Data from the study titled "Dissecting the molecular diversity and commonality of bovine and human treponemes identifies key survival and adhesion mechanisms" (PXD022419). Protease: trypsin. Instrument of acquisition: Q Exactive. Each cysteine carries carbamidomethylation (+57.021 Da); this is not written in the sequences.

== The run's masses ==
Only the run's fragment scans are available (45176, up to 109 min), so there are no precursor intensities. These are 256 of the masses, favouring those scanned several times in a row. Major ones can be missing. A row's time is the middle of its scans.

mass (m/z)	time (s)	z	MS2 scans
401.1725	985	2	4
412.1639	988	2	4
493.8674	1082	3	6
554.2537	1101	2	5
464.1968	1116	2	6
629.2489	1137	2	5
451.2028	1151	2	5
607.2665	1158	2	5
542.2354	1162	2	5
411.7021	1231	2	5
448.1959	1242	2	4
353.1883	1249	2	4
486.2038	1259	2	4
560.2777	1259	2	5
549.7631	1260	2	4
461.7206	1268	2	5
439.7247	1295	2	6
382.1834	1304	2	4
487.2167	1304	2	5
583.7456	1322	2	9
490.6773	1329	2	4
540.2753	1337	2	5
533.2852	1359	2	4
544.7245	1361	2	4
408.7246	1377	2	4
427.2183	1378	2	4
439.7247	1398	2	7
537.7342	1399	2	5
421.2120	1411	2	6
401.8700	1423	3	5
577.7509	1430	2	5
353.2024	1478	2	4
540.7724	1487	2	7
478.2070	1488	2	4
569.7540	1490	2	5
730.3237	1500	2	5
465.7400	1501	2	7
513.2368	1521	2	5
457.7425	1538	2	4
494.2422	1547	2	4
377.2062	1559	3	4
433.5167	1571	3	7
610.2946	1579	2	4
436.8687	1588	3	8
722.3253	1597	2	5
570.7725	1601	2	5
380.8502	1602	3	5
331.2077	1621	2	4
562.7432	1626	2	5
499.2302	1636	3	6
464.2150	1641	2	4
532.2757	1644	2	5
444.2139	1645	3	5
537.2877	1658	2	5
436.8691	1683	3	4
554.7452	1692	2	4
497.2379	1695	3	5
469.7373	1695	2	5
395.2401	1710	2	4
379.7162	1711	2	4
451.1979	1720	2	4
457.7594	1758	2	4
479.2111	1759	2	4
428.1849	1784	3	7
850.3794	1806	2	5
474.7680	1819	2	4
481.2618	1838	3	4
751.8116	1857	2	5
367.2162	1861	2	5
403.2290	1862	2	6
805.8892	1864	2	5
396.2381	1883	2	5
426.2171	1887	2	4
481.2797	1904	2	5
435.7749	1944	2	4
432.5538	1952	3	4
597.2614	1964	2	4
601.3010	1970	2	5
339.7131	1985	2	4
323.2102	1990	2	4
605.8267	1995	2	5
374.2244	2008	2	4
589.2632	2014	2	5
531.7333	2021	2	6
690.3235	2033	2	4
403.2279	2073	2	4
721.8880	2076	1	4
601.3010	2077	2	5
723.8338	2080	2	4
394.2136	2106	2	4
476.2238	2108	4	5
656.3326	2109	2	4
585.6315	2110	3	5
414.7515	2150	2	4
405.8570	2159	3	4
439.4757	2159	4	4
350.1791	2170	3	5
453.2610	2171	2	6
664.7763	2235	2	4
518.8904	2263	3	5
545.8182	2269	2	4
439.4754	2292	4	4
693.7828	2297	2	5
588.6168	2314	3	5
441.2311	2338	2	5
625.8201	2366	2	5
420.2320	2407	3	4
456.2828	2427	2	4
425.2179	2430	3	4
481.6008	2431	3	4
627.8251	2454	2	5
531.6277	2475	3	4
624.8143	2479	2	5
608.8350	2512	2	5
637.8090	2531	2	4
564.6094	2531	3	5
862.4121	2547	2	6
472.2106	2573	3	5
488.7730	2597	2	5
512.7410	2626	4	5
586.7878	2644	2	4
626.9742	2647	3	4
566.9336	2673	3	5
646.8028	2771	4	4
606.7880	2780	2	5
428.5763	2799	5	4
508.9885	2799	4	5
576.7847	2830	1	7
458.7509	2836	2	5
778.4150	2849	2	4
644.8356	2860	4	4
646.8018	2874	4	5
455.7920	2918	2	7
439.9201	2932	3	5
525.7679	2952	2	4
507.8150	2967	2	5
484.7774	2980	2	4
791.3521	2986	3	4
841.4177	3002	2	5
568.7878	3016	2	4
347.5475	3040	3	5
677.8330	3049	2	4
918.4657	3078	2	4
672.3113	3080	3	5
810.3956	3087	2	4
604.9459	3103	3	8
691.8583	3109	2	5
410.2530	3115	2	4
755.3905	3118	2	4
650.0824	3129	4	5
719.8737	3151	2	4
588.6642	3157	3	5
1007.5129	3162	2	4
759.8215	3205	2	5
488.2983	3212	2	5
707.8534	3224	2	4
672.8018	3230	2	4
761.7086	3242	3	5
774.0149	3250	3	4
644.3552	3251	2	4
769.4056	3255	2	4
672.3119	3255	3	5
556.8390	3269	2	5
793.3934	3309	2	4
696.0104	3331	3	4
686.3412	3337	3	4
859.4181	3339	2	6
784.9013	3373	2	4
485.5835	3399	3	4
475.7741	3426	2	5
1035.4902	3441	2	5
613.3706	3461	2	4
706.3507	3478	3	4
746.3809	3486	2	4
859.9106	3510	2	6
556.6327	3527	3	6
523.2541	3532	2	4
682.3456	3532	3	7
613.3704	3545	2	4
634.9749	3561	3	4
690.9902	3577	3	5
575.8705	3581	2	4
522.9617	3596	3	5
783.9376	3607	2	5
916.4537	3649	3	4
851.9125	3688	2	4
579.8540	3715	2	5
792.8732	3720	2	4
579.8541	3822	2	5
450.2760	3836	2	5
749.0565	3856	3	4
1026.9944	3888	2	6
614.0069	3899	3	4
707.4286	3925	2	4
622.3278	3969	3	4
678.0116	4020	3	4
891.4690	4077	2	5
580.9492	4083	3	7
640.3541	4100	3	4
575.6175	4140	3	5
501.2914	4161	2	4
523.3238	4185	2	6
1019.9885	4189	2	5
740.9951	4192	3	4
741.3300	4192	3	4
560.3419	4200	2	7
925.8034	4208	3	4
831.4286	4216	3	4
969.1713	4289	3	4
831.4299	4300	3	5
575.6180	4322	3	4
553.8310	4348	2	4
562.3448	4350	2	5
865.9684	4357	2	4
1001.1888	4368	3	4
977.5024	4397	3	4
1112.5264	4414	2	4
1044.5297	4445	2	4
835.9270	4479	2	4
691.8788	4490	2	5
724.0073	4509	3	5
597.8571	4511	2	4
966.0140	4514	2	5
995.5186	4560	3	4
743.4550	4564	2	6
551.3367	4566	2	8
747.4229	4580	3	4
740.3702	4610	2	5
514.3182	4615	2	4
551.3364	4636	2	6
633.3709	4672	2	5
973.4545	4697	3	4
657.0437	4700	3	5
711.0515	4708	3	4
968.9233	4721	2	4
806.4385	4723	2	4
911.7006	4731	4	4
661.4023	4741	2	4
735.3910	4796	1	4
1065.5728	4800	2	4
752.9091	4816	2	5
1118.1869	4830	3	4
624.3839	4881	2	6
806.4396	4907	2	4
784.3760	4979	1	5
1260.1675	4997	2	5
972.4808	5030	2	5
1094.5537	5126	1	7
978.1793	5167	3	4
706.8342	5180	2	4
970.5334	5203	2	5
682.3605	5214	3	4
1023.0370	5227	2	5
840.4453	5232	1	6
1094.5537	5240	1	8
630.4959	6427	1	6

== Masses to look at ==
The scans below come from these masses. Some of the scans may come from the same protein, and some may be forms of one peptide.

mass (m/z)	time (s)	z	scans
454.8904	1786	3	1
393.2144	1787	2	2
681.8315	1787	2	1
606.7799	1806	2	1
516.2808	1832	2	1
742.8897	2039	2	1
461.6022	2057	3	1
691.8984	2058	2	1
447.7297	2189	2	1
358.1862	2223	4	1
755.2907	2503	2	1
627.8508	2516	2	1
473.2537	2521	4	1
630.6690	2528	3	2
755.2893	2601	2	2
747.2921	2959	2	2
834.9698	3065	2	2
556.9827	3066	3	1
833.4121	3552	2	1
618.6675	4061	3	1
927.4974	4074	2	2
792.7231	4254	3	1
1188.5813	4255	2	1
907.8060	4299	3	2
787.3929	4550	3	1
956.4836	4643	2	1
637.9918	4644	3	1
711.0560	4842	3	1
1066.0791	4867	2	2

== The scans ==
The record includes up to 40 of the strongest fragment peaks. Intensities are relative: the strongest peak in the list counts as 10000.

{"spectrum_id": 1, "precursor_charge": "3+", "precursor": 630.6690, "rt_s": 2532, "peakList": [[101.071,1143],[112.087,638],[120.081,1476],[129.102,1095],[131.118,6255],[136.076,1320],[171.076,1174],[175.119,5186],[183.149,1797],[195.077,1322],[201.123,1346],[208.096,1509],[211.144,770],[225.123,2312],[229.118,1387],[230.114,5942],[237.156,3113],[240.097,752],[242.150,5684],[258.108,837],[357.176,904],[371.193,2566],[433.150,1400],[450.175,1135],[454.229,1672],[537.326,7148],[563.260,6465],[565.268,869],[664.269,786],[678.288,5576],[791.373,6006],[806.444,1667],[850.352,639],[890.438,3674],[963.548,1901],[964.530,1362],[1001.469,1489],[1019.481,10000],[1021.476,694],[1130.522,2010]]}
Hits:
- TQIPLQDMPTLDPHKR | 0.90
Protein: Oxidoreductase (gltA, S5ZM04, Treponema pedis)
Peak labels: 537.326 y4, 230.114 b2, 175.119 y1, 963.548 y8, 101.071 imm. Q, 112.087 imm. R-NH3
Another precursor seems to contribute: LQEVIDICDR [z=2] - 242.150 b2, 371.193 b3, 450.175 y3, 563.260 y4, 678.288 y5, 791.373 y6, 890.438 y7, 1019.481 y8

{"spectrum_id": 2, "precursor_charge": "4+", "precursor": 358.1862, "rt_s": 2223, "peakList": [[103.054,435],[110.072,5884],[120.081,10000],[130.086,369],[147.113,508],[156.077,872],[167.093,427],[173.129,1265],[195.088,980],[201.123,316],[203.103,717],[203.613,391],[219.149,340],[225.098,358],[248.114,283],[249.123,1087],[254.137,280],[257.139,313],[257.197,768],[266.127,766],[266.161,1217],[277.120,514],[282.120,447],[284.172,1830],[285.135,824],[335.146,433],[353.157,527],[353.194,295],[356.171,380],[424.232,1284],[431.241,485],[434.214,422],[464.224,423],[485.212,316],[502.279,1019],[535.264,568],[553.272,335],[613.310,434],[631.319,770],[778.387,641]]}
Hits:
- AGHSVTVFEAFHK | 0.99
Protein: Oxidoreductase (gltA, S5ZM04, Treponema pedis)
Peak labels: 120.081 imm. F, 110.072 imm. H, 284.172 y2, 173.129 internal VT-CO, 266.161 y2-H2O, 249.123 internal FE-CO, 502.279 y4, 195.088 internal GH, 285.135 internal FH, 631.319 y5, 266.127 b3, 778.387 y6, 535.264 b6-H2O, 353.157 b4, 277.120 internal FE, 147.113 y1, 431.241 y3, 282.120 internal GHS, 613.310 y5-H2O, 335.146 b4-H2O, 167.093 internal GH-CO, 434.214 b5-H2O, 356.171 internal AFH, 130.086 y1-NH3, 225.098 internal HS, 553.272 b6, 201.123 internal VT, 485.212 internal EAFH, 257.139 internal FH-CO, 248.114 b3-H2O

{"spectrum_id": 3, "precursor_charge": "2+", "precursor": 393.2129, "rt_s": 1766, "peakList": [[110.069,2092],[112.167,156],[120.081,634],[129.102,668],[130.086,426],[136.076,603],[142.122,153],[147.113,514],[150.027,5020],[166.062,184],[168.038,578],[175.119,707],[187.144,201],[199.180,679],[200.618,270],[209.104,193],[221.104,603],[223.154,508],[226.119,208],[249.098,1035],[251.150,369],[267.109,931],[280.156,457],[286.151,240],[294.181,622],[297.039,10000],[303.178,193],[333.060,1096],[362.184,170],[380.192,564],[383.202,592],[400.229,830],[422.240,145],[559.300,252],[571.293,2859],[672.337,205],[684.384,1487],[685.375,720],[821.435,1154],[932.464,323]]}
Hits:
- LTGGYFK | 0.75
Protein: C4-dicarboxylate transporter/malic acid transport protein (TPE_0927, S5ZZ19, Treponema pedis), if the peptide is right
Peak labels: 571.293 y5, 129.102 y1-H2O, 120.081 imm. F, 294.181 y2, 136.076 imm. Y, 147.113 y1, 130.086 y1-NH3, 286.151 y5^2, 672.337 y6, 187.144 a2

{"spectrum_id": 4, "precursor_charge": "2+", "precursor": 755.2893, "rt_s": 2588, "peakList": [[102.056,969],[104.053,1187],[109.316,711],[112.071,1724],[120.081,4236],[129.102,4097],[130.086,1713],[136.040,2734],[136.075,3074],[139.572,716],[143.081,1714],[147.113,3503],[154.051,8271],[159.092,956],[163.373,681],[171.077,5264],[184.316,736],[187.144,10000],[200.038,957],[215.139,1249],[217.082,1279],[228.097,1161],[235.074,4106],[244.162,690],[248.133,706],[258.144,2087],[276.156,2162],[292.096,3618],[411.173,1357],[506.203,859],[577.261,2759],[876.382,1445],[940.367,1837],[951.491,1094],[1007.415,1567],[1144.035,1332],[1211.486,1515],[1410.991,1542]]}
Hits:
- SM(+15.99)GFMM(+15.99)SEWDEK | 0.95
Protein: V-type ATP synthase beta chain (atpB, S5ZNT7, Treponema pedis)
Peak labels: 171.077 b2-CH4SO, 120.081 imm. F, 235.074 b2, 129.102 y1-H2O, 292.096 b3, 147.113 y1, 577.261 y4, 276.156 y2, 258.144 y2-H2O, 940.367 y7, 130.086 y1-NH3, 1007.415 y8-CH4SO, 104.053 imm. M, 228.097 b3-CH4SO, 102.056 imm. E, 159.092 imm. W, 506.203 b5-CH4SO

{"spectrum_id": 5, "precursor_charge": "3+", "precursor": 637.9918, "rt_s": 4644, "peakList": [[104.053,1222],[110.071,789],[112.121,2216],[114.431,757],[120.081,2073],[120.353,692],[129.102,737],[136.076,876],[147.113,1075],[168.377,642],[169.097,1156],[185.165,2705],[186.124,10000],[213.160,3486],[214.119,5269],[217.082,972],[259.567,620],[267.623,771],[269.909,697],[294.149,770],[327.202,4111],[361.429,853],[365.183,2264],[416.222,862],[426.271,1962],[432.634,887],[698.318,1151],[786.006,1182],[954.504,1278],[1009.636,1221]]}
Hits:
- NVLVLLTDMTNFADAM(+15.99)K | 0.90
Protein: V-type ATP synthase beta chain (atpB, S5ZNT7, Treponema pedis)
Peak labels: 186.124 a2, 214.119 b2, 327.202 b3, 213.160 internal VL, 185.165 internal VL-CO, 365.183 y3, 120.081 imm. F, 426.271 b4, 104.053 imm. M, 698.318 y6, 147.113 y1, 217.082 internal TD, 294.149 y2, 129.102 y1-H2O

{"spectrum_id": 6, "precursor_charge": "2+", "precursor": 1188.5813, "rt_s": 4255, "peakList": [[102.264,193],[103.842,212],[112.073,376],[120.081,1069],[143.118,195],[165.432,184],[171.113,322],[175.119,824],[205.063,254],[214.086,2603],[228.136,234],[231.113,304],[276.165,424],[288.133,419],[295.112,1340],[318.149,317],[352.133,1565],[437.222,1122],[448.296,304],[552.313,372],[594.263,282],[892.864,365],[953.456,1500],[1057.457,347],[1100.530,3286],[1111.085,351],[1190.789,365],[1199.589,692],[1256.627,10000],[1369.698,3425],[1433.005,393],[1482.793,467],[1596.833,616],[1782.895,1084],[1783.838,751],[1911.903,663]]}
Hits:
- FM(+15.99)GIEGENLIGVFSANEYLTR | 0.99
Protein: Oxidoreductase (gltA, S5ZM04, Treponema pedis)
Peak labels: 1256.627 y11, 1369.698 y12, 1100.530 y9, 352.133 b3, 953.456 y8, 295.112 b2, 1782.895 y16, 120.081 imm. F, 175.119 y1, 1199.589 y10, 1596.833 y14, 1482.793 y13, 276.165 y2, 288.133 b3-CH4SO, 552.313 y4, 171.113 internal GI, 318.149 internal M(+15.99)GI, 231.113 b2-CH4SO, 594.263 b5, 205.063 internal M(+15.99)G, 228.136 internal NL, 143.118 internal GI-CO

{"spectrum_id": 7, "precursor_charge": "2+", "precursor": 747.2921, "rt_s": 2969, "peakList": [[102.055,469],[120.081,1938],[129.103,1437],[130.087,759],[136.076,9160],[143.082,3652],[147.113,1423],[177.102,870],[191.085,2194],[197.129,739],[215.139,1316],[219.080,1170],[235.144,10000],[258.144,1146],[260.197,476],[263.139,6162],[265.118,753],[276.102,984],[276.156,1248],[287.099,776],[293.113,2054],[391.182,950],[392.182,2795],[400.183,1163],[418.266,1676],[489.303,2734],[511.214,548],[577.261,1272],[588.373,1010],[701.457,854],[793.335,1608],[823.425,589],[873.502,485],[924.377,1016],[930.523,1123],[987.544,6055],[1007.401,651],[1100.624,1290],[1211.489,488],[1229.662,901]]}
Against scan 4, this peptide measures about 15.99 Da lighter. Recurring here: that scan's y1, y2 and y4. Moved by the same mass: scan 4's b2 to 219.080, b3 to 276.102, y7 to 924.377.
Hits:
- SMGFM(+15.99)MSEWDEK | 0.95
Protein: V-type ATP synthase beta chain (atpB, S5ZNT7, Treponema pedis)
Peak labels: 191.085 a2, 120.081 imm. F, 793.335 y6, 129.103 y1-H2O, 147.113 y1, 577.261 y4, 276.156 y2, 219.080 b2, 258.144 y2-H2O, 924.377 y7, 276.102 b3, 391.182 y3, 130.087 y1-NH3, 102.055 imm. E
Another precursor seems to contribute: VYEIGGGDLVAGTIK [z=2] - 260.197 y2, 263.139 b2, 392.182 b3, 418.266 y4, 489.303 y5, 588.373 y6, 701.457 y7, 873.502 y9, 930.523 y10, 987.544 y11

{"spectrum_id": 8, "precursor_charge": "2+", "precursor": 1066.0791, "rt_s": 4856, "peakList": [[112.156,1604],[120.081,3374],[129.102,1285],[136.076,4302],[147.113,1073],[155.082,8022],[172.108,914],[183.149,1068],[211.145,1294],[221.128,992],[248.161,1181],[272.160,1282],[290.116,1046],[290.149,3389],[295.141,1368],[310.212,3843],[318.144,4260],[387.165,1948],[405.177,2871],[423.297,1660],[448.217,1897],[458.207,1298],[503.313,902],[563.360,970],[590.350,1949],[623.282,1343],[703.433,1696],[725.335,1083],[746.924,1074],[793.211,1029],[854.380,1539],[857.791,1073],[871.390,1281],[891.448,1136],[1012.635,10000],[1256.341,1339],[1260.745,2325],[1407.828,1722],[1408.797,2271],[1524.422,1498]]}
Hits:
- FTPGYSAFTFPLVISALATK | 0.90
Protein: C4-dicarboxylate transporter/malic acid transport protein (TPE_0927, S5ZZ19, Treponema pedis)
Peak labels: 1012.635 y10, 136.076 imm. Y, 318.144 internal PGY, 310.212 internal PLV, 120.081 imm. F, 405.177 internal PGYS, 1260.745 y12, 590.350 y6, 1407.828 y13, 703.433 y7, 423.297 internal PLVI, 623.282 internal PGYSAF, 129.102 y1-H2O, 272.160 internal ISA, 871.390 b8, 248.161 y2, 147.113 y1, 221.128 a2, 503.313 y5

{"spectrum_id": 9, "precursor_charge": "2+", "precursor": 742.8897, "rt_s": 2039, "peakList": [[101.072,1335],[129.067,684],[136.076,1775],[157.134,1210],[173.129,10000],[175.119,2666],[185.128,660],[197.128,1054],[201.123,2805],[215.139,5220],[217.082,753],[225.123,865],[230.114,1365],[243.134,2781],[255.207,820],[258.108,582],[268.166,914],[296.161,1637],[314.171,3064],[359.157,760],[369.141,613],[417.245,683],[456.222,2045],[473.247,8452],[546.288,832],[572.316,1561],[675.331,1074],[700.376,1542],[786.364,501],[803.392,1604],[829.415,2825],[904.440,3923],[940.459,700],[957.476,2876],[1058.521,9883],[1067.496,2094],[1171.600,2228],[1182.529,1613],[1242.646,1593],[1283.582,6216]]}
Hits:
- EIAITQEQVPSNR | 0.99
Protein: V-type ATP synthase beta chain (atpB, S5ZNT7, Treponema pedis)
Peak labels: 1058.521 y9, 473.247 y4, 215.139 a2, 314.171 b3, 957.476 y8, 829.415 y7, 243.134 b2, 175.119 y1, 1171.600 y10, 456.222 y4-NH3, 296.161 b3-H2O, 1242.646 y11, 572.316 y5, 700.376 y6, 230.114 internal TQ, 101.072 imm. Q, 157.134 internal IA-CO, 197.128 internal VP, 225.123 b2-H2O, 359.157 internal TQE, 185.128 internal IA, 258.108 internal QE
Another precursor seems to contribute: TVTDYTQEEIER [z=2] - 201.123 b2, 417.245 y3, 546.288 y4, 675.331 y5, 803.392 y6, 904.440 y7, 1067.496 y8, 1182.529 y9, 1283.582 y10

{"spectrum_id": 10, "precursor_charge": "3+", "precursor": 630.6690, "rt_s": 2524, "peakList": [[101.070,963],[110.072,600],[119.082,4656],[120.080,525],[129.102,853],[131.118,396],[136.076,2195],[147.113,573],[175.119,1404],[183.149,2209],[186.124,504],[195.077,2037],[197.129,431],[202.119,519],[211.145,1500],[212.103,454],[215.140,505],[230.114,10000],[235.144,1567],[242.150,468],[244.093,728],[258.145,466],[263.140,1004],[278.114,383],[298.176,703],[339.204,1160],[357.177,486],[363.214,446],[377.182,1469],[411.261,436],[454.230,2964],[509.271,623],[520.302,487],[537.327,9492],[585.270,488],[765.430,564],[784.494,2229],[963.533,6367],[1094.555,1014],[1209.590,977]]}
The same precursor as scan 1 and at about the same time. Recurring here: that scan's b2, y1, y4 and y8.
Hits:
- TQIPLQDMPTLDPHKR | 0.90
Protein: Oxidoreductase (gltA, S5ZM04, Treponema pedis)
Peak labels: 230.114 b2, 537.327 y4, 963.533 y8, 454.230 internal PLQD, 183.149 internal IP-CO, 211.145 internal IP, 175.119 y1, 339.204 internal QIP, 1209.590 y10, 101.070 imm. Q, 244.093 internal QD, 110.072 imm. H, 765.430 y6, 202.119 a2, 215.140 internal TL, 585.270 internal PLQDM, 520.302 y4-NH3, 357.177 internal LQD, 242.150 internal QI, 212.103 b2-H2O, 363.214 internal PHK, 197.129 internal TL-H2O

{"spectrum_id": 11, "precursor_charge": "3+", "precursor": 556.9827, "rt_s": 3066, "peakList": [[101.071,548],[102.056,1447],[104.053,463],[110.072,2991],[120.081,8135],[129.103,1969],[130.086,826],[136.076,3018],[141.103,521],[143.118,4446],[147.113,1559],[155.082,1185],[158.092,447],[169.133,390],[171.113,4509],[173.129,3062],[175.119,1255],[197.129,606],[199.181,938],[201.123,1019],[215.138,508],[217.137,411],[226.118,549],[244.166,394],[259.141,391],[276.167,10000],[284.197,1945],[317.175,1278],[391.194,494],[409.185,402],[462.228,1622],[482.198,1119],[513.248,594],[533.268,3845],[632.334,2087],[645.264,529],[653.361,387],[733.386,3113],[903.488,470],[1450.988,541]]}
Hits:
- VAIIGSGPAGLTVAADTR | 0.99
Protein: Oxidoreductase (gltA, S5ZM04, Treponema pedis)
Peak labels: 276.167 y2, 171.113 b2, 143.118 a2, 533.268 y5, 733.386 y7, 173.129 internal TV-CO, 632.334 y6, 284.197 b3, 462.228 y4, 175.119 y1, 155.082 internal GP, 201.123 internal TV, 197.129 internal LT-H2O, 226.118 internal GPA, 215.138 internal LT, 391.194 y3, 903.488 y9, 158.092 y1-NH3, 259.141 y2-NH3

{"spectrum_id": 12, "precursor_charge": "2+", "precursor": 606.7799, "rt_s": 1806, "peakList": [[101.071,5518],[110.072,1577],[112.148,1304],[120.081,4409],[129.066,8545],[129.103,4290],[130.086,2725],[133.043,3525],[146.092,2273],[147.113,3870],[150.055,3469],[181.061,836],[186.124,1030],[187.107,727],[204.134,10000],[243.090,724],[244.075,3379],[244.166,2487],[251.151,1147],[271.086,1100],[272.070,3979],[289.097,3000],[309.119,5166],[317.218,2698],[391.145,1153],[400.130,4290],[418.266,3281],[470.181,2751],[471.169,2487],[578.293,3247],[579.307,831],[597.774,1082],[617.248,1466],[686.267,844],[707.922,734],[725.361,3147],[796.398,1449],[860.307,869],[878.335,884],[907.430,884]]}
Hits:
- QCQAFCTIGK | 0.99
Protein: Oxidoreductase (gltA, S5ZM04, Treponema pedis)
Peak labels: 204.134 y2, 101.071 a1, 120.081 imm. F, 129.103 y1-H2O, 400.130 b3-NH3, 272.070 b2-NH3, 147.113 y1, 133.043 imm. C(cam), 418.266 y4, 578.293 y5, 725.361 y6, 289.097 b2, 470.181 b4-H2O, 130.086 y1-NH3, 317.218 y3, 471.169 b4-NH3, 617.248 b5-H2O, 796.398 y7, 271.086 b2-H2O, 597.774 prec-H2O^2, 186.124 y2-H2O, 878.335 b7-H2O, 907.430 y8-NH3, 187.107 y2-NH3

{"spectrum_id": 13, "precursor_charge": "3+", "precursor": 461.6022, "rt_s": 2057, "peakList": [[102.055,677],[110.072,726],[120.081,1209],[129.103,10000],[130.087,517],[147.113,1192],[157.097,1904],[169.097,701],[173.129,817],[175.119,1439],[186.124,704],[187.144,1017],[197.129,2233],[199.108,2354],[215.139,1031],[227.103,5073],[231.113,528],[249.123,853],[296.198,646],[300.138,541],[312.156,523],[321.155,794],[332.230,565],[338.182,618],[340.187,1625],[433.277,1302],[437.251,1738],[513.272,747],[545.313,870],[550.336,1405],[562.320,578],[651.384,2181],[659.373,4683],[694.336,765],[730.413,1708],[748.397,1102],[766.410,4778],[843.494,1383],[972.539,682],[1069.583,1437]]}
Hits:
- ITVPEIAPETGKK | 0.99
Protein: Oxidoreductase (gltA, S5ZM04, Treponema pedis)
Peak labels: 129.103 y1-H2O, 659.373 y6, 197.129 b2-H2O, 730.413 y7, 340.187 internal PEI, 1069.583 y10, 843.494 y8, 433.277 y4, 147.113 y1, 215.139 b2, 187.144 a2, 972.539 y9, 102.055 imm. E, 296.198 b3-H2O, 562.320 y5, 332.230 y3, 130.087 y1-NH3

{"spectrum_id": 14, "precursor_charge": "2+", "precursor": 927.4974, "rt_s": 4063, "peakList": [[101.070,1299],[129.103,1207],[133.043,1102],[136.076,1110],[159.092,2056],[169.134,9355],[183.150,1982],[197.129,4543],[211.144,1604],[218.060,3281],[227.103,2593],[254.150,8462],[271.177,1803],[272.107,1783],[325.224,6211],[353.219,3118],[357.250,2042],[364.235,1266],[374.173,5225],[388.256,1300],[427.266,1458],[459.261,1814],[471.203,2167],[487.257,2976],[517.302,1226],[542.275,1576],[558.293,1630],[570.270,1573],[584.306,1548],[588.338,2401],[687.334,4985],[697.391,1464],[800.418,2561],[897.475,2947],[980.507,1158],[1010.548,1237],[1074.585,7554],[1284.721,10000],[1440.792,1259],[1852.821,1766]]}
Hits:
- GCPVGVPIPEFIAEIQK | 0.99
Protein: Oxidoreductase (gltA, S5ZM04, Treponema pedis)
Peak labels: 1284.721 y11, 254.150 internal PVG, 1074.585 y9, 374.173 internal PEF, 687.334 internal PEFIAE, 218.060 b2, 353.219 internal PVGV, 487.257 internal IPEF, 588.338 y5, 471.203 b5, 558.293 internal PEFIA, 542.275 a6, 570.270 b6, 584.306 internal PIPEF, 697.391 internal PIPEFI, 388.256 y3, 101.070 imm. Q, 517.302 y4, 129.103 y1-H2O, 133.043 imm. C(cam)

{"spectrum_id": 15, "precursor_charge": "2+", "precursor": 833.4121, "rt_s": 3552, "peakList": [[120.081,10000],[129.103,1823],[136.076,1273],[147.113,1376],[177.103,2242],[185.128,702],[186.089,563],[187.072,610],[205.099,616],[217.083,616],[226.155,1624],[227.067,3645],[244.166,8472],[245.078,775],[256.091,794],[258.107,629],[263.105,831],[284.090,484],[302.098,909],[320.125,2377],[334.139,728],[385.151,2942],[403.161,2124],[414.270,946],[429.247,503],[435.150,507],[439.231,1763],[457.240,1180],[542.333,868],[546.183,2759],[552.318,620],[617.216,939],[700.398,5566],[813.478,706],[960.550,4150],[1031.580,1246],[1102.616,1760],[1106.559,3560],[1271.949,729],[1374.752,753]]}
Hits:
- EDGFDAAFIGTGAGLPK | 0.99
Protein: Oxidoreductase (gltA, S5ZM04, Treponema pedis)
Peak labels: 120.081 imm. F, 244.166 y2, 700.398 y8, 960.550 y10, 227.067 b2-H2O, 546.183 b5-H2O, 320.125 internal DGF, 177.103 internal GF-CO, 129.103 y1-H2O, 1102.616 y12, 226.155 y2-H2O, 147.113 y1, 1031.580 y11, 414.270 y4, 617.216 b6-H2O, 302.098 b3, 542.333 y6, 263.105 internal FD, 245.078 b2, 334.139 internal FDA, 813.478 y9, 258.107 internal DAA, 217.083 a2, 205.099 internal GF, 187.072 internal DA, 186.089 internal GAG, 435.150 internal DGFD, 284.090 b3-H2O

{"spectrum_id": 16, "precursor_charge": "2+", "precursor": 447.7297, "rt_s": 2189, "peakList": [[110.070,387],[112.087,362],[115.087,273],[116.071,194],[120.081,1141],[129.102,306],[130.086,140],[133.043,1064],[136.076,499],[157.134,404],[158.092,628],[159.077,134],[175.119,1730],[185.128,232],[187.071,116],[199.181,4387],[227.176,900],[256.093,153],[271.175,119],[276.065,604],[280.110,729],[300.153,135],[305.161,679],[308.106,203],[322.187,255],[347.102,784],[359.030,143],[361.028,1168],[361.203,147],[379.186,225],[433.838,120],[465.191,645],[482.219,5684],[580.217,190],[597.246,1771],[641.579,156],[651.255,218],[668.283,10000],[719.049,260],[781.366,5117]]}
Hits:
- ILADCFR | 0.99
Protein: V-type ATP synthase beta chain (atpB, S5ZNT7, Treponema pedis)
Peak labels: 668.283 y5, 482.219 y3, 781.366 y6, 199.181 a2, 597.246 y4, 175.119 y1, 120.081 imm. F, 133.043 imm. C(cam), 227.176 b2, 347.102 internal ADC, 280.110 internal CF-CO, 305.161 y2-NH3, 465.191 y3-NH3, 158.092 y1-NH3, 276.065 internal DC, 157.134 internal LA-CO, 112.087 imm. R-NH3, 322.187 y2, 185.128 internal LA, 651.255 y5-NH3, 308.106 internal CF, 580.217 y4-NH3, 300.153 internal LAD, 159.077 internal AD-CO, 187.071 internal AD

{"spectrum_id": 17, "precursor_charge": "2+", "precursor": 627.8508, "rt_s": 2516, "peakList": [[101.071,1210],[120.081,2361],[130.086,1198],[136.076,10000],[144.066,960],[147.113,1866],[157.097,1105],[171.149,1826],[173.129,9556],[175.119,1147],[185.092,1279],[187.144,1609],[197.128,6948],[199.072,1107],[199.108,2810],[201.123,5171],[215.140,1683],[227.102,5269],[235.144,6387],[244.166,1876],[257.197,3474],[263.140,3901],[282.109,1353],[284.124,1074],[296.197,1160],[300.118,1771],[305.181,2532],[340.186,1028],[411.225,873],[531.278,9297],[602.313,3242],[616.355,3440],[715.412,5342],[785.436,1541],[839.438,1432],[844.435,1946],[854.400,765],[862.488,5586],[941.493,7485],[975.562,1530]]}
Compared with scan 13, the neutral mass is about 128.10 Da lighter. The peaks in common include that scan's b2 and y1. Shifted by that mass: scan 13's y4 to 305.181 (y3 here), y6 to 531.278 (y5 here), y7 to 602.313 (y6 here), y9 to 844.435 (y8 here), y10 to 941.493 (y9 here).
Hits:
- ITVPEIAPETGK | 0.99
Protein: Oxidoreductase (gltA, S5ZM04, Treponema pedis)
Peak labels: 531.278 y5, 941.493 y9, 197.128 b2-H2O, 602.313 y6, 305.181 y3, 844.435 y8, 147.113 y1, 215.140 b2, 187.144 a2, 130.086 y1-NH3, 296.197 b3-H2O, 340.186 internal PEI, 411.225 internal PEIA

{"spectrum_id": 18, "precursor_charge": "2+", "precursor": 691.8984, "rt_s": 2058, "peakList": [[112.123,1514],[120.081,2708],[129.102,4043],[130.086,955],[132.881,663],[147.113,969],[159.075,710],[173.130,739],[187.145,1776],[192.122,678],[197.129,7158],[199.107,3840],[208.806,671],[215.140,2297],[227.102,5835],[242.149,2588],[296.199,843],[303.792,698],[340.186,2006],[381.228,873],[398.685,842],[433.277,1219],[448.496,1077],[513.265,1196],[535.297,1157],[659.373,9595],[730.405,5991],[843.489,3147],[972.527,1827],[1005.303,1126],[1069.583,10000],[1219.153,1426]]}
The same neutral mass as scan 13, in a different charge state and at about the same time. Recurring here: that scan's b2, y1, y4, y6, y7, y8, y9 and y10.
Hits:
- ITVPEIAPETGKK | 0.99
Protein: Oxidoreductase (gltA, S5ZM04, Treponema pedis)
Peak labels: 1069.583 y10, 659.373 y6, 197.129 b2-H2O, 730.405 y7, 227.102 internal PE, 129.102 y1-H2O, 199.107 internal PE-CO, 843.489 y8, 215.140 b2, 340.186 internal PEI, 972.527 y9, 187.145 a2, 433.277 y4, 513.265 internal PETGK, 535.297 y10^2, 147.113 y1, 130.086 y1-NH3, 296.199 b3-H2O, 159.075 internal TG

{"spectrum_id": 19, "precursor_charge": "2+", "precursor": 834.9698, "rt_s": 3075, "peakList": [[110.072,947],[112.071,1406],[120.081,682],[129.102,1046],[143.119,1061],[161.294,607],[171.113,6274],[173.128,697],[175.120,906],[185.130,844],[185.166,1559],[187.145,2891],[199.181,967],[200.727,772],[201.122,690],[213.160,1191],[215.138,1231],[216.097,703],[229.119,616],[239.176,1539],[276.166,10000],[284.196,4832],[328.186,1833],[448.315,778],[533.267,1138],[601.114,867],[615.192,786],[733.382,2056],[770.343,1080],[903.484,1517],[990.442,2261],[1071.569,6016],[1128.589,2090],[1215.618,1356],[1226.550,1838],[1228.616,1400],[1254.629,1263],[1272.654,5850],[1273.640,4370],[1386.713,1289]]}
Same neutral mass as scan 11, at another charge and at about the same time. Shared peaks include scan 11's b2, b3, y1, y2, y5, y7 and y9.
Hits:
- VAIIGSGPAGLTVAADTR | 0.99
Protein: Oxidoreductase (gltA, S5ZM04, Treponema pedis)
Peak labels: 276.166 y2, 171.113 b2, 1071.569 y11, 1272.654 y14, 284.196 b3, 187.145 internal LT-CO, 1128.589 y12, 733.382 y7, 903.484 y9, 1215.618 y13, 1254.629 y14-H2O, 215.138 internal LT, 533.267 y5, 143.119 a2, 175.120 y1, 185.130 internal AI, 173.128 internal TV-CO, 201.122 internal TV

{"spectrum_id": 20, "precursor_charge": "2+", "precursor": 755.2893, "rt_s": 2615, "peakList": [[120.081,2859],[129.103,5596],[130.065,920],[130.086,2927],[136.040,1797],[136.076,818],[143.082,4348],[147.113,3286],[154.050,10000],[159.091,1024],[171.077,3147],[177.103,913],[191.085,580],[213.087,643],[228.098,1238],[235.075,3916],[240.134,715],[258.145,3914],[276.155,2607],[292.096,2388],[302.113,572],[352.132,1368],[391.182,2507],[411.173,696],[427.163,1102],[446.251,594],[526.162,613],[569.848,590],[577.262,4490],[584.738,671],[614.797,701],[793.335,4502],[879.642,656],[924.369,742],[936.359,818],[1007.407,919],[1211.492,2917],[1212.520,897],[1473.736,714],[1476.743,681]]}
The same precursor as scan 4 and at about the same time. A modification may sit on another residue here, which would move the fragments between the two sites. Recurring here: that scan's b2, b3, y1, y2 and y4.
Hits:
- SM(+15.99)GFM(+15.99)MSEWDEK | 0.90
- SM(+15.99)GFMM(+15.99)SEWDEK | 0.10
Protein: V-type ATP synthase beta chain (atpB, S5ZNT7, Treponema pedis)
Peak labels (top candidate): 129.103 y1-H2O, 793.335 y6, 577.262 y4, 235.075 b2, 258.145 y2-H2O, 147.113 y1, 171.077 b2-CH4SO, 130.086 y1-NH3, 120.081 imm. F, 276.155 y2, 391.182 y3, 292.096 b3, 352.132 internal M(+15.99)GF, 228.098 b3-CH4SO, 159.091 imm. W, 1007.407 y8-CH4SO, 924.369 y7, 302.113 internal WD

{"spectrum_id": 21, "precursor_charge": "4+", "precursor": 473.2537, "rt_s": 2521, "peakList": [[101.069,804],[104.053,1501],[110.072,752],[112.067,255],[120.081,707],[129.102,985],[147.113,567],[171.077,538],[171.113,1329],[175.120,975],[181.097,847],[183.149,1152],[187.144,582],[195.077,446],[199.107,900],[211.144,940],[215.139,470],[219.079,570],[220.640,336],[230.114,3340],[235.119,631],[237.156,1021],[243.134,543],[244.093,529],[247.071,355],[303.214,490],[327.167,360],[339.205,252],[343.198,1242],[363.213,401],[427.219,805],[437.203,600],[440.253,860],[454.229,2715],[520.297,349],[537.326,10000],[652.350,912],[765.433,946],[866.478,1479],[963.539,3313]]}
Same neutral mass as scan 1, in a different charge state and at about the same time. Recurring here: that scan's b2, y1, y4 and y8.
Hits:
- TQIPLQDMPTLDPHKR | 0.99
Protein: Oxidoreductase (gltA, S5ZM04, Treponema pedis)
Peak labels: 537.326 y4, 230.114 b2, 963.539 y8, 454.229 internal PLQD, 104.053 imm. M, 866.478 y7, 171.113 internal PT-CO, 343.198 b3, 183.149 internal IP-CO, 175.120 y1, 765.433 y6, 211.144 internal IP, 652.350 y5, 199.107 internal PT, 440.253 b4, 181.097 internal PT-H2O, 427.219 internal PTLD, 110.072 imm. H, 235.119 internal PH, 187.144 internal TL-CO, 244.093 internal QD, 303.214 y2, 215.139 internal TL, 363.213 internal PHK, 520.297 y4-NH3, 220.640 y3^2, 339.205 internal QIP

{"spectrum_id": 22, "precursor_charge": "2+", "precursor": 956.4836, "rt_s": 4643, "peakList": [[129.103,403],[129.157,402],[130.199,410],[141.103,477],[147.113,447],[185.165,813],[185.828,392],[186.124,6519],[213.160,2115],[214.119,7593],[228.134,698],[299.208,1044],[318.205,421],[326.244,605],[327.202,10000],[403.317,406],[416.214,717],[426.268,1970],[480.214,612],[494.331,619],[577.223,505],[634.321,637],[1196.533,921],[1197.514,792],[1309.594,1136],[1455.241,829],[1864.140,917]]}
The same neutral mass as scan 5, in a different charge state and at about the same time. Shared peaks include scan 5's b2, b3, b4 and y1.
Hits:
- NVLVLLTDMTNFADAM(+15.99)K | 0.75
- NVLVLLTDM(+15.99)TNFADAMK | 0.15
Protein: V-type ATP synthase beta chain (atpB, S5ZNT7, Treponema pedis)
Peak labels (top candidate): 327.202 b3, 214.119 b2, 186.124 a2, 213.160 internal VL, 426.268 b4, 299.208 a3, 1196.533 y11-CH4SO, 185.165 internal VL-CO, 416.214 y4-CH4SO, 634.321 y6-CH4SO, 480.214 y4, 326.244 internal LVL, 147.113 y1, 129.103 y1-H2O

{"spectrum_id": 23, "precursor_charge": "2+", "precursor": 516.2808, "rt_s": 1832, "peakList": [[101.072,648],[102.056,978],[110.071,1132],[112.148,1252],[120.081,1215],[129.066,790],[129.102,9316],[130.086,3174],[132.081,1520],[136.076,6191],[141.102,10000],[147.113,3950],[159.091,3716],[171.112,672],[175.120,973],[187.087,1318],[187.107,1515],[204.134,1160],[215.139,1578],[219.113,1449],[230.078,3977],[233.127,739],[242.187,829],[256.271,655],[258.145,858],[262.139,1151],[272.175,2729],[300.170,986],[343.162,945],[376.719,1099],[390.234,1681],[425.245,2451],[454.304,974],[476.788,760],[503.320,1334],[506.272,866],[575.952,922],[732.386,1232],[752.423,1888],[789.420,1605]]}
Hits:
- LWNDLKDK | 0.85
Protein: Oxidoreductase (gltA, S5ZM04, Treponema pedis)
Peak labels: 129.102 y1-H2O, 147.113 y1, 159.091 imm. W, 130.086 y1-NH3, 272.175 a2, 390.234 y3, 503.320 y4, 732.386 y6, 262.139 y2, 300.170 b2, 343.162 internal NDL

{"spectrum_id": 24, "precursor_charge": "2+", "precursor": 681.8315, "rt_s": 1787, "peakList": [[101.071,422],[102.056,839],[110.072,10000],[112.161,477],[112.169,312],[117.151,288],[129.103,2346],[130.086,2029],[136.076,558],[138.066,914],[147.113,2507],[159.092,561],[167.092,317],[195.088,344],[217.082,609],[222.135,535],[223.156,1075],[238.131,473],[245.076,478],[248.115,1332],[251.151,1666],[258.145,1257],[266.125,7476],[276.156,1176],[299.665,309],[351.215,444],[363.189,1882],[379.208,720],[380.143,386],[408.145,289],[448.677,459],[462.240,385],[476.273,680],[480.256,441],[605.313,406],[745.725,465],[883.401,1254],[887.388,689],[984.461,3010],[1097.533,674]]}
Hits:
- AGHLTYDELSEK | 0.99
Protein: Oxidoreductase (gltA, S5ZM04, Treponema pedis)
Peak labels: 110.072 imm. H, 266.125 b3, 984.461 y8, 147.113 y1, 129.103 y1-H2O, 130.086 y1-NH3, 363.189 y3, 251.151 internal HL, 248.115 b3-H2O, 258.145 y2-H2O, 883.401 y7, 276.156 y2, 223.156 internal HL-CO, 102.056 imm. E, 379.208 b4, 887.388 b8, 476.273 y4, 1097.533 y9, 217.082 internal SE, 136.076 imm. Y, 245.076 internal DE, 238.131 a3, 351.215 a4, 480.256 b5, 101.071 a2, 605.313 y5, 380.143 internal TYD, 462.240 b5-H2O, 195.088 internal GH, 167.092 internal GH-CO

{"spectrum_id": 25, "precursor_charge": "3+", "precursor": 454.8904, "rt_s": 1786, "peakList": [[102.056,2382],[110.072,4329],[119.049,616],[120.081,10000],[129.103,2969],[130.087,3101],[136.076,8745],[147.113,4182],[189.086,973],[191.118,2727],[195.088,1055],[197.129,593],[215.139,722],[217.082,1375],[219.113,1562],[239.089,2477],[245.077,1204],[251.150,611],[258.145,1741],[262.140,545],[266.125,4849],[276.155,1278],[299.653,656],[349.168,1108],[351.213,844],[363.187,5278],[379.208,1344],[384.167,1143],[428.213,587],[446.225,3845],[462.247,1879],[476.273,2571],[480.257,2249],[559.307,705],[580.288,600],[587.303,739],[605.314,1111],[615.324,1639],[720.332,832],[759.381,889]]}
The same neutral mass as scan 24, in a different charge state and at about the same time. The peaks in common include scan 24's b3, b4, b5, y1, y2, y3, y4 and y5.
Hits:
- AGHLTYDELSEK | 0.99
Protein: Oxidoreductase (gltA, S5ZM04, Treponema pedis)
Peak labels: 136.076 imm. Y, 363.187 y3, 266.125 b3, 110.072 imm. H, 147.113 y1, 130.087 y1-NH3, 129.103 y1-H2O, 476.273 y4, 102.056 imm. E, 480.257 b5, 462.247 b5-H2O, 258.145 y2-H2O, 217.082 internal SE, 379.208 b4, 276.155 y2, 245.077 internal DE, 605.314 y5, 195.088 internal GH, 189.086 internal SE-CO, 351.213 a4, 587.303 y5-H2O, 215.139 internal LT, 251.150 internal HL, 197.129 internal LT-H2O

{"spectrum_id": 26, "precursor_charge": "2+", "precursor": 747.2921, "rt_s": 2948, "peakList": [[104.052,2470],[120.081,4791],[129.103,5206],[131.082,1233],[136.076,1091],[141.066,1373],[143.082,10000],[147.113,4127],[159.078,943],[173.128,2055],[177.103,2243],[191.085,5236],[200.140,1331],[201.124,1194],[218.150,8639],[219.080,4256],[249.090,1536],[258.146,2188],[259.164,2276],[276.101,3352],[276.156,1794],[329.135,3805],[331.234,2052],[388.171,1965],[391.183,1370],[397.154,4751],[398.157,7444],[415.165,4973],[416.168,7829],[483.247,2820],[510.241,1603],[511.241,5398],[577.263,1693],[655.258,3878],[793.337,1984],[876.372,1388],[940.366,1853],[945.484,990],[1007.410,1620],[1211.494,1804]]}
The same precursor as scan 7 and at about the same time. A modification may sit on another residue here, which would move the fragments between the two sites. Recurring here: scan 7's b2, b3, y1, y2, y3, y4 and y6.
Hits:
- SMGFMM(+15.99)SEWDEK | 0.95
Protein: V-type ATP synthase beta chain (atpB, S5ZNT7, Treponema pedis)
Peak labels: 191.085 a2, 129.103 y1-H2O, 120.081 imm. F, 219.080 b2, 147.113 y1, 276.101 b3, 104.052 imm. M, 258.146 y2-H2O, 793.337 y6, 388.171 y6-H2O^2, 940.366 y7, 276.156 y2, 577.263 y4, 1007.410 y8-CH4SO, 876.372 y7-CH4SO, 391.183 y3

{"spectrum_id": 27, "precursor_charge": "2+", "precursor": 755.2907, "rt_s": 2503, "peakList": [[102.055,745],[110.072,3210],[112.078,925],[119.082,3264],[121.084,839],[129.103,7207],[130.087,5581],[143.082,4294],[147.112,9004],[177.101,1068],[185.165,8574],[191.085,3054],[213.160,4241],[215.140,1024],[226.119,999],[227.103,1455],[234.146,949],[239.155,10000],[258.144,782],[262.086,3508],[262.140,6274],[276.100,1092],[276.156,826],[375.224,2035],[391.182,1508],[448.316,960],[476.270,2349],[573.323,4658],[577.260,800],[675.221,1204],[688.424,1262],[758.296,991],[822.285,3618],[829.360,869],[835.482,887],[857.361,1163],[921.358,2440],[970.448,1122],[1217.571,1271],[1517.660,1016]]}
The same precursor as scan 4. A modification may sit on another residue here, which would move the fragments between the two sites. Shared peaks include that scan's y1, y2 and y4.
Hits:
- SMGFM(+15.99)M(+15.99)SEWDEK | 0.90
Protein: V-type ATP synthase beta chain (atpB, S5ZNT7, Treponema pedis)
Peak labels: 147.112 y1, 129.103 y1-H2O, 130.087 y1-NH3, 191.085 a2, 391.182 y3, 276.100 b3, 276.156 y2, 577.260 y4, 258.144 y2-H2O, 102.055 imm. E
Another precursor seems to contribute: TCM(+15.99)HEFVLTLDK [z=2] - 262.086 b2, 262.140 y2, 375.224 y3, 476.270 y4, 675.221 b5, 688.424 y6, 822.285 b6, 921.358 b7

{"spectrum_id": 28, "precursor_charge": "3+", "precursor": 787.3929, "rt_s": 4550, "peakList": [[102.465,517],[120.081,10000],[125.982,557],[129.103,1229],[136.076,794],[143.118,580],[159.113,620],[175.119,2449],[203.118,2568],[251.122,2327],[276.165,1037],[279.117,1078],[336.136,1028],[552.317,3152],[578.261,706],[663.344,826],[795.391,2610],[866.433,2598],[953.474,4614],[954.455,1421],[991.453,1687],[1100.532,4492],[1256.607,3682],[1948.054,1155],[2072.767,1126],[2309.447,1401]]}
Relative to scan 6, the neutral mass is about 15.99 Da lighter. Recurring here: scan 6's y1, y2, y4, y8, y9 and y11. Shifted by that mass: that scan's b2 to 279.117, b3 to 336.136, b5 to 578.261.
Hits:
- FMGIEGENLIGVFSANEYLTR | 0.99
Protein: Oxidoreductase (gltA, S5ZM04, Treponema pedis)
Peak labels: 120.081 imm. F, 953.474 y8, 1100.532 y9, 1256.607 y11, 552.317 y4, 795.391 y6, 866.433 y7, 175.119 y1, 251.122 a2, 991.453 b9, 279.117 b2, 276.165 y2, 336.136 b3, 663.344 y5-H2O, 136.076 imm. Y, 578.261 b5

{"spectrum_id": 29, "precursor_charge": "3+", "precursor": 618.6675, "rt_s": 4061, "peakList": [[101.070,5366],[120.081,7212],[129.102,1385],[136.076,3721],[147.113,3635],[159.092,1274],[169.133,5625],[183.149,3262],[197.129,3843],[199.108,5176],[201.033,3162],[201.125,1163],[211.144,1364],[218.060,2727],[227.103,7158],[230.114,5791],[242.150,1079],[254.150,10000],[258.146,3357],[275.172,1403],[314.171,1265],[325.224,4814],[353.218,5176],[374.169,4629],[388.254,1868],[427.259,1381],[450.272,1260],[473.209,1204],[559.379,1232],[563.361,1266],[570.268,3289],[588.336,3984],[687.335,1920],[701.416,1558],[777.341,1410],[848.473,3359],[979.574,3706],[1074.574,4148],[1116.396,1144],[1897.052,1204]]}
The same neutral mass as scan 14, in a different charge state and at about the same time. The peaks in common include scan 14's b2, b6, y3, y5 and y9.
Hits:
- GCPVGVPIPEFIAEIQK | 0.99
Protein: Oxidoreductase (gltA, S5ZM04, Treponema pedis)
Peak labels: 254.150 internal PVG, 120.081 imm. F, 101.070 imm. Q, 353.218 internal PVGV, 374.169 internal PEF, 1074.574 y9, 588.336 y5, 147.113 y1, 848.473 y7, 258.146 y2-NH3, 570.268 b6, 218.060 b2, 687.335 internal PEFIAE, 388.254 y3, 701.416 y6, 275.172 y2, 129.102 y1-H2O, 314.171 internal IAE, 450.272 internal PVGVP

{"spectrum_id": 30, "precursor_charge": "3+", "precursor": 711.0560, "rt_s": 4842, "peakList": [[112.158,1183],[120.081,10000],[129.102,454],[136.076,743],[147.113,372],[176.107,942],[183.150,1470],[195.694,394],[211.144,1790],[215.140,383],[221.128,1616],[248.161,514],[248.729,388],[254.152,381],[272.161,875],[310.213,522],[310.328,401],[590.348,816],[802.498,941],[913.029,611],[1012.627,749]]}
The same neutral mass as scan 8, at another charge and at about the same time. Shared peaks include that scan's y1, y2, y6 and y10.
Hits:
- FTPGYSAFTFPLVISALATK | 0.90
Protein: C4-dicarboxylate transporter/malic acid transport protein (TPE_0927, S5ZZ19, Treponema pedis)
Peak labels: 120.081 imm. F, 211.144 internal PL, 221.128 a2, 183.150 internal PL-CO, 802.498 y8, 272.161 internal ISA, 590.348 y6, 1012.627 y10, 136.076 imm. Y, 310.213 internal PLV, 248.161 y2, 129.102 y1-H2O, 147.113 y1

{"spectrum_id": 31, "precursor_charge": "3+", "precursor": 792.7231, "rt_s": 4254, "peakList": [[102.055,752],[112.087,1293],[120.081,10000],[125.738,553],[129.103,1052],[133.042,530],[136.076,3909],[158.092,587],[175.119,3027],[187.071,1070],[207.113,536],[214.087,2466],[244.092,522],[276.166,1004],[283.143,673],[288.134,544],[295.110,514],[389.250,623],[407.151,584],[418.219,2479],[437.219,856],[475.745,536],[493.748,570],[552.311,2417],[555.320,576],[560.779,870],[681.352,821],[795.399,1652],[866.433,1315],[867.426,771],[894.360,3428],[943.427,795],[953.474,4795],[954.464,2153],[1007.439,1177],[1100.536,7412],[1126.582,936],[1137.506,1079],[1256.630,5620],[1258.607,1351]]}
The same neutral mass as scan 6, at another charge and at about the same time. Shared peaks include that scan's b2, y1, y2, y4, y8, y9 and y11.
Hits:
- FM(+15.99)GIEGENLIGVFSANEYLTR | 0.99
Protein: Oxidoreductase (gltA, S5ZM04, Treponema pedis)
Peak labels: 120.081 imm. F, 1100.536 y9, 1256.630 y11, 953.474 y8, 136.076 imm. Y, 894.360 b8, 175.119 y1, 552.311 y4, 795.399 y6, 1258.607 b12-H2O, 866.433 y7, 112.087 imm. R-NH3, 1007.439 b9, 187.071 internal EG, 276.166 y2, 681.352 y5, 102.055 imm. E, 389.250 y3, 158.092 y1-NH3, 288.134 b3-CH4SO, 244.092 internal EN, 295.110 b2

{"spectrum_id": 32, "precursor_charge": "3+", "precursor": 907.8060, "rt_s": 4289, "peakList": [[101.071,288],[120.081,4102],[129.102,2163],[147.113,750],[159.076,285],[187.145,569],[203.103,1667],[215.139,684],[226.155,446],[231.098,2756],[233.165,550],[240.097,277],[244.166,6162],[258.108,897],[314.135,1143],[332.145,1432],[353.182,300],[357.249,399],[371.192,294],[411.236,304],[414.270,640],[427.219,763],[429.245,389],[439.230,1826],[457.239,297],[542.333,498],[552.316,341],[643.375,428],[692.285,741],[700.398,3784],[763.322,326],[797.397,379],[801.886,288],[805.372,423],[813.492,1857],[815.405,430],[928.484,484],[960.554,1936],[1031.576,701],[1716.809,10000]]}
Against scan 15, this peptide measures about 1055.59 Da heavier. Shared peaks include scan 15's y1, y2, y4, y6, y8, y9, y10 and y11.
Hits:
- TETLEQLLKEDGFDAAFIGTGAGLPK | 0.99
Protein: Oxidoreductase (gltA, S5ZM04, Treponema pedis)
Peak labels: 244.166 y2, 120.081 imm. F, 700.398 y8, 231.098 b2, 129.102 y1-H2O, 960.554 y10, 813.492 y9, 203.103 a2, 332.145 b3, 314.135 b3-H2O, 258.108 internal EQ, 427.219 b4-H2O, 147.113 y1, 1031.576 y11, 215.139 internal TL, 414.270 y4, 187.145 internal TL-CO, 542.333 y6, 928.484 b8, 226.155 y2-H2O, 815.405 b7, 643.375 y7, 357.249 y3, 797.397 b7-H2O, 353.182 internal LEQ-H2O, 371.192 internal LEQ, 101.071 imm. Q, 801.886 b14-NH3^2, 159.076 internal GT, 240.097 internal EQ-H2O

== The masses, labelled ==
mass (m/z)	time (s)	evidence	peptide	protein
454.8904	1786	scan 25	AGHLTYDELSEK	gltA
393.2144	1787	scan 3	LTGGYFK (uncertain)	C4-dicarboxylate transporter/malic acid transport protein (S5ZZ19), if the peptide is right
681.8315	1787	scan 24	AGHLTYDELSEK	gltA
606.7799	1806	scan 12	QCQAFCTIGK	gltA
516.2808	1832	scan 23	LWNDLKDK	gltA
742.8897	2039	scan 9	EIAITQEQVPSNR	atpB
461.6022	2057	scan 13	ITVPEIAPETGKK	gltA
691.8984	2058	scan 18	ITVPEIAPETGKK	gltA
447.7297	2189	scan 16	ILADCFR	atpB
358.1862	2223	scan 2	AGHSVTVFEAFHK	gltA
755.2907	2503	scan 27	SMGFM(+15.99)M(+15.99)SEWDEK	atpB
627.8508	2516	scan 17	ITVPEIAPETGK	gltA
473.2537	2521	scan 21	TQIPLQDMPTLDPHKR	gltA
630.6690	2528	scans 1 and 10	TQIPLQDMPTLDPHKR	gltA
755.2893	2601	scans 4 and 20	SM(+15.99)GFMM(+15.99)SEWDEK	atpB
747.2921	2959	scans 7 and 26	SMGFMM(+15.99)SEWDEK	atpB
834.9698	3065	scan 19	VAIIGSGPAGLTVAADTR	gltA
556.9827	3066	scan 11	VAIIGSGPAGLTVAADTR	gltA
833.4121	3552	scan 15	EDGFDAAFIGTGAGLPK	gltA
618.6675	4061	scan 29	GCPVGVPIPEFIAEIQK	gltA
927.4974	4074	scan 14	GCPVGVPIPEFIAEIQK	gltA
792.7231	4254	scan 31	FM(+15.99)GIEGENLIGVFSANEYLTR	gltA
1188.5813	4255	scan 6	FM(+15.99)GIEGENLIGVFSANEYLTR	gltA
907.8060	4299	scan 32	TETLEQLLKEDGFDAAFIGTGAGLPK	gltA
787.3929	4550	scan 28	FMGIEGENLIGVFSANEYLTR	gltA
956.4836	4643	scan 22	NVLVLLTDMTNFADAM(+15.99)K (site uncertain)	atpB
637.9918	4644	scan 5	NVLVLLTDMTNFADAM(+15.99)K	atpB
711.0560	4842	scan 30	FTPGYSAFTFPLVISALATK	C4-dicarboxylate transporter/malic acid transport protein (S5ZZ19)
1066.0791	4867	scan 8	FTPGYSAFTFPLVISALATK	C4-dicarboxylate transporter/malic acid transport protein (S5ZZ19)

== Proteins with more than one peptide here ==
- Scans 1, 2, 6, 10, 11, 12, 13, 14, 15, 17, 18, 19, 21, 23, 24, 25, 28, 29, 31 and 32: 12 peptides of Oxidoreductase (gltA, S5ZM04, Treponema pedis). These scans cover residues 11-22, 26-33, 41-56, 90-106, 135-144, 172-202, 204-216 and 258-304 of its 505 residues.
- Scans 4, 5, 7, 9, 16, 20, 22, 26 and 27: 4 peptides of V-type ATP synthase beta chain (atpB, S5ZNT7, Treponema pedis). These scans cover residues 231-260, 365-376 and 407-413 of its 431 residues.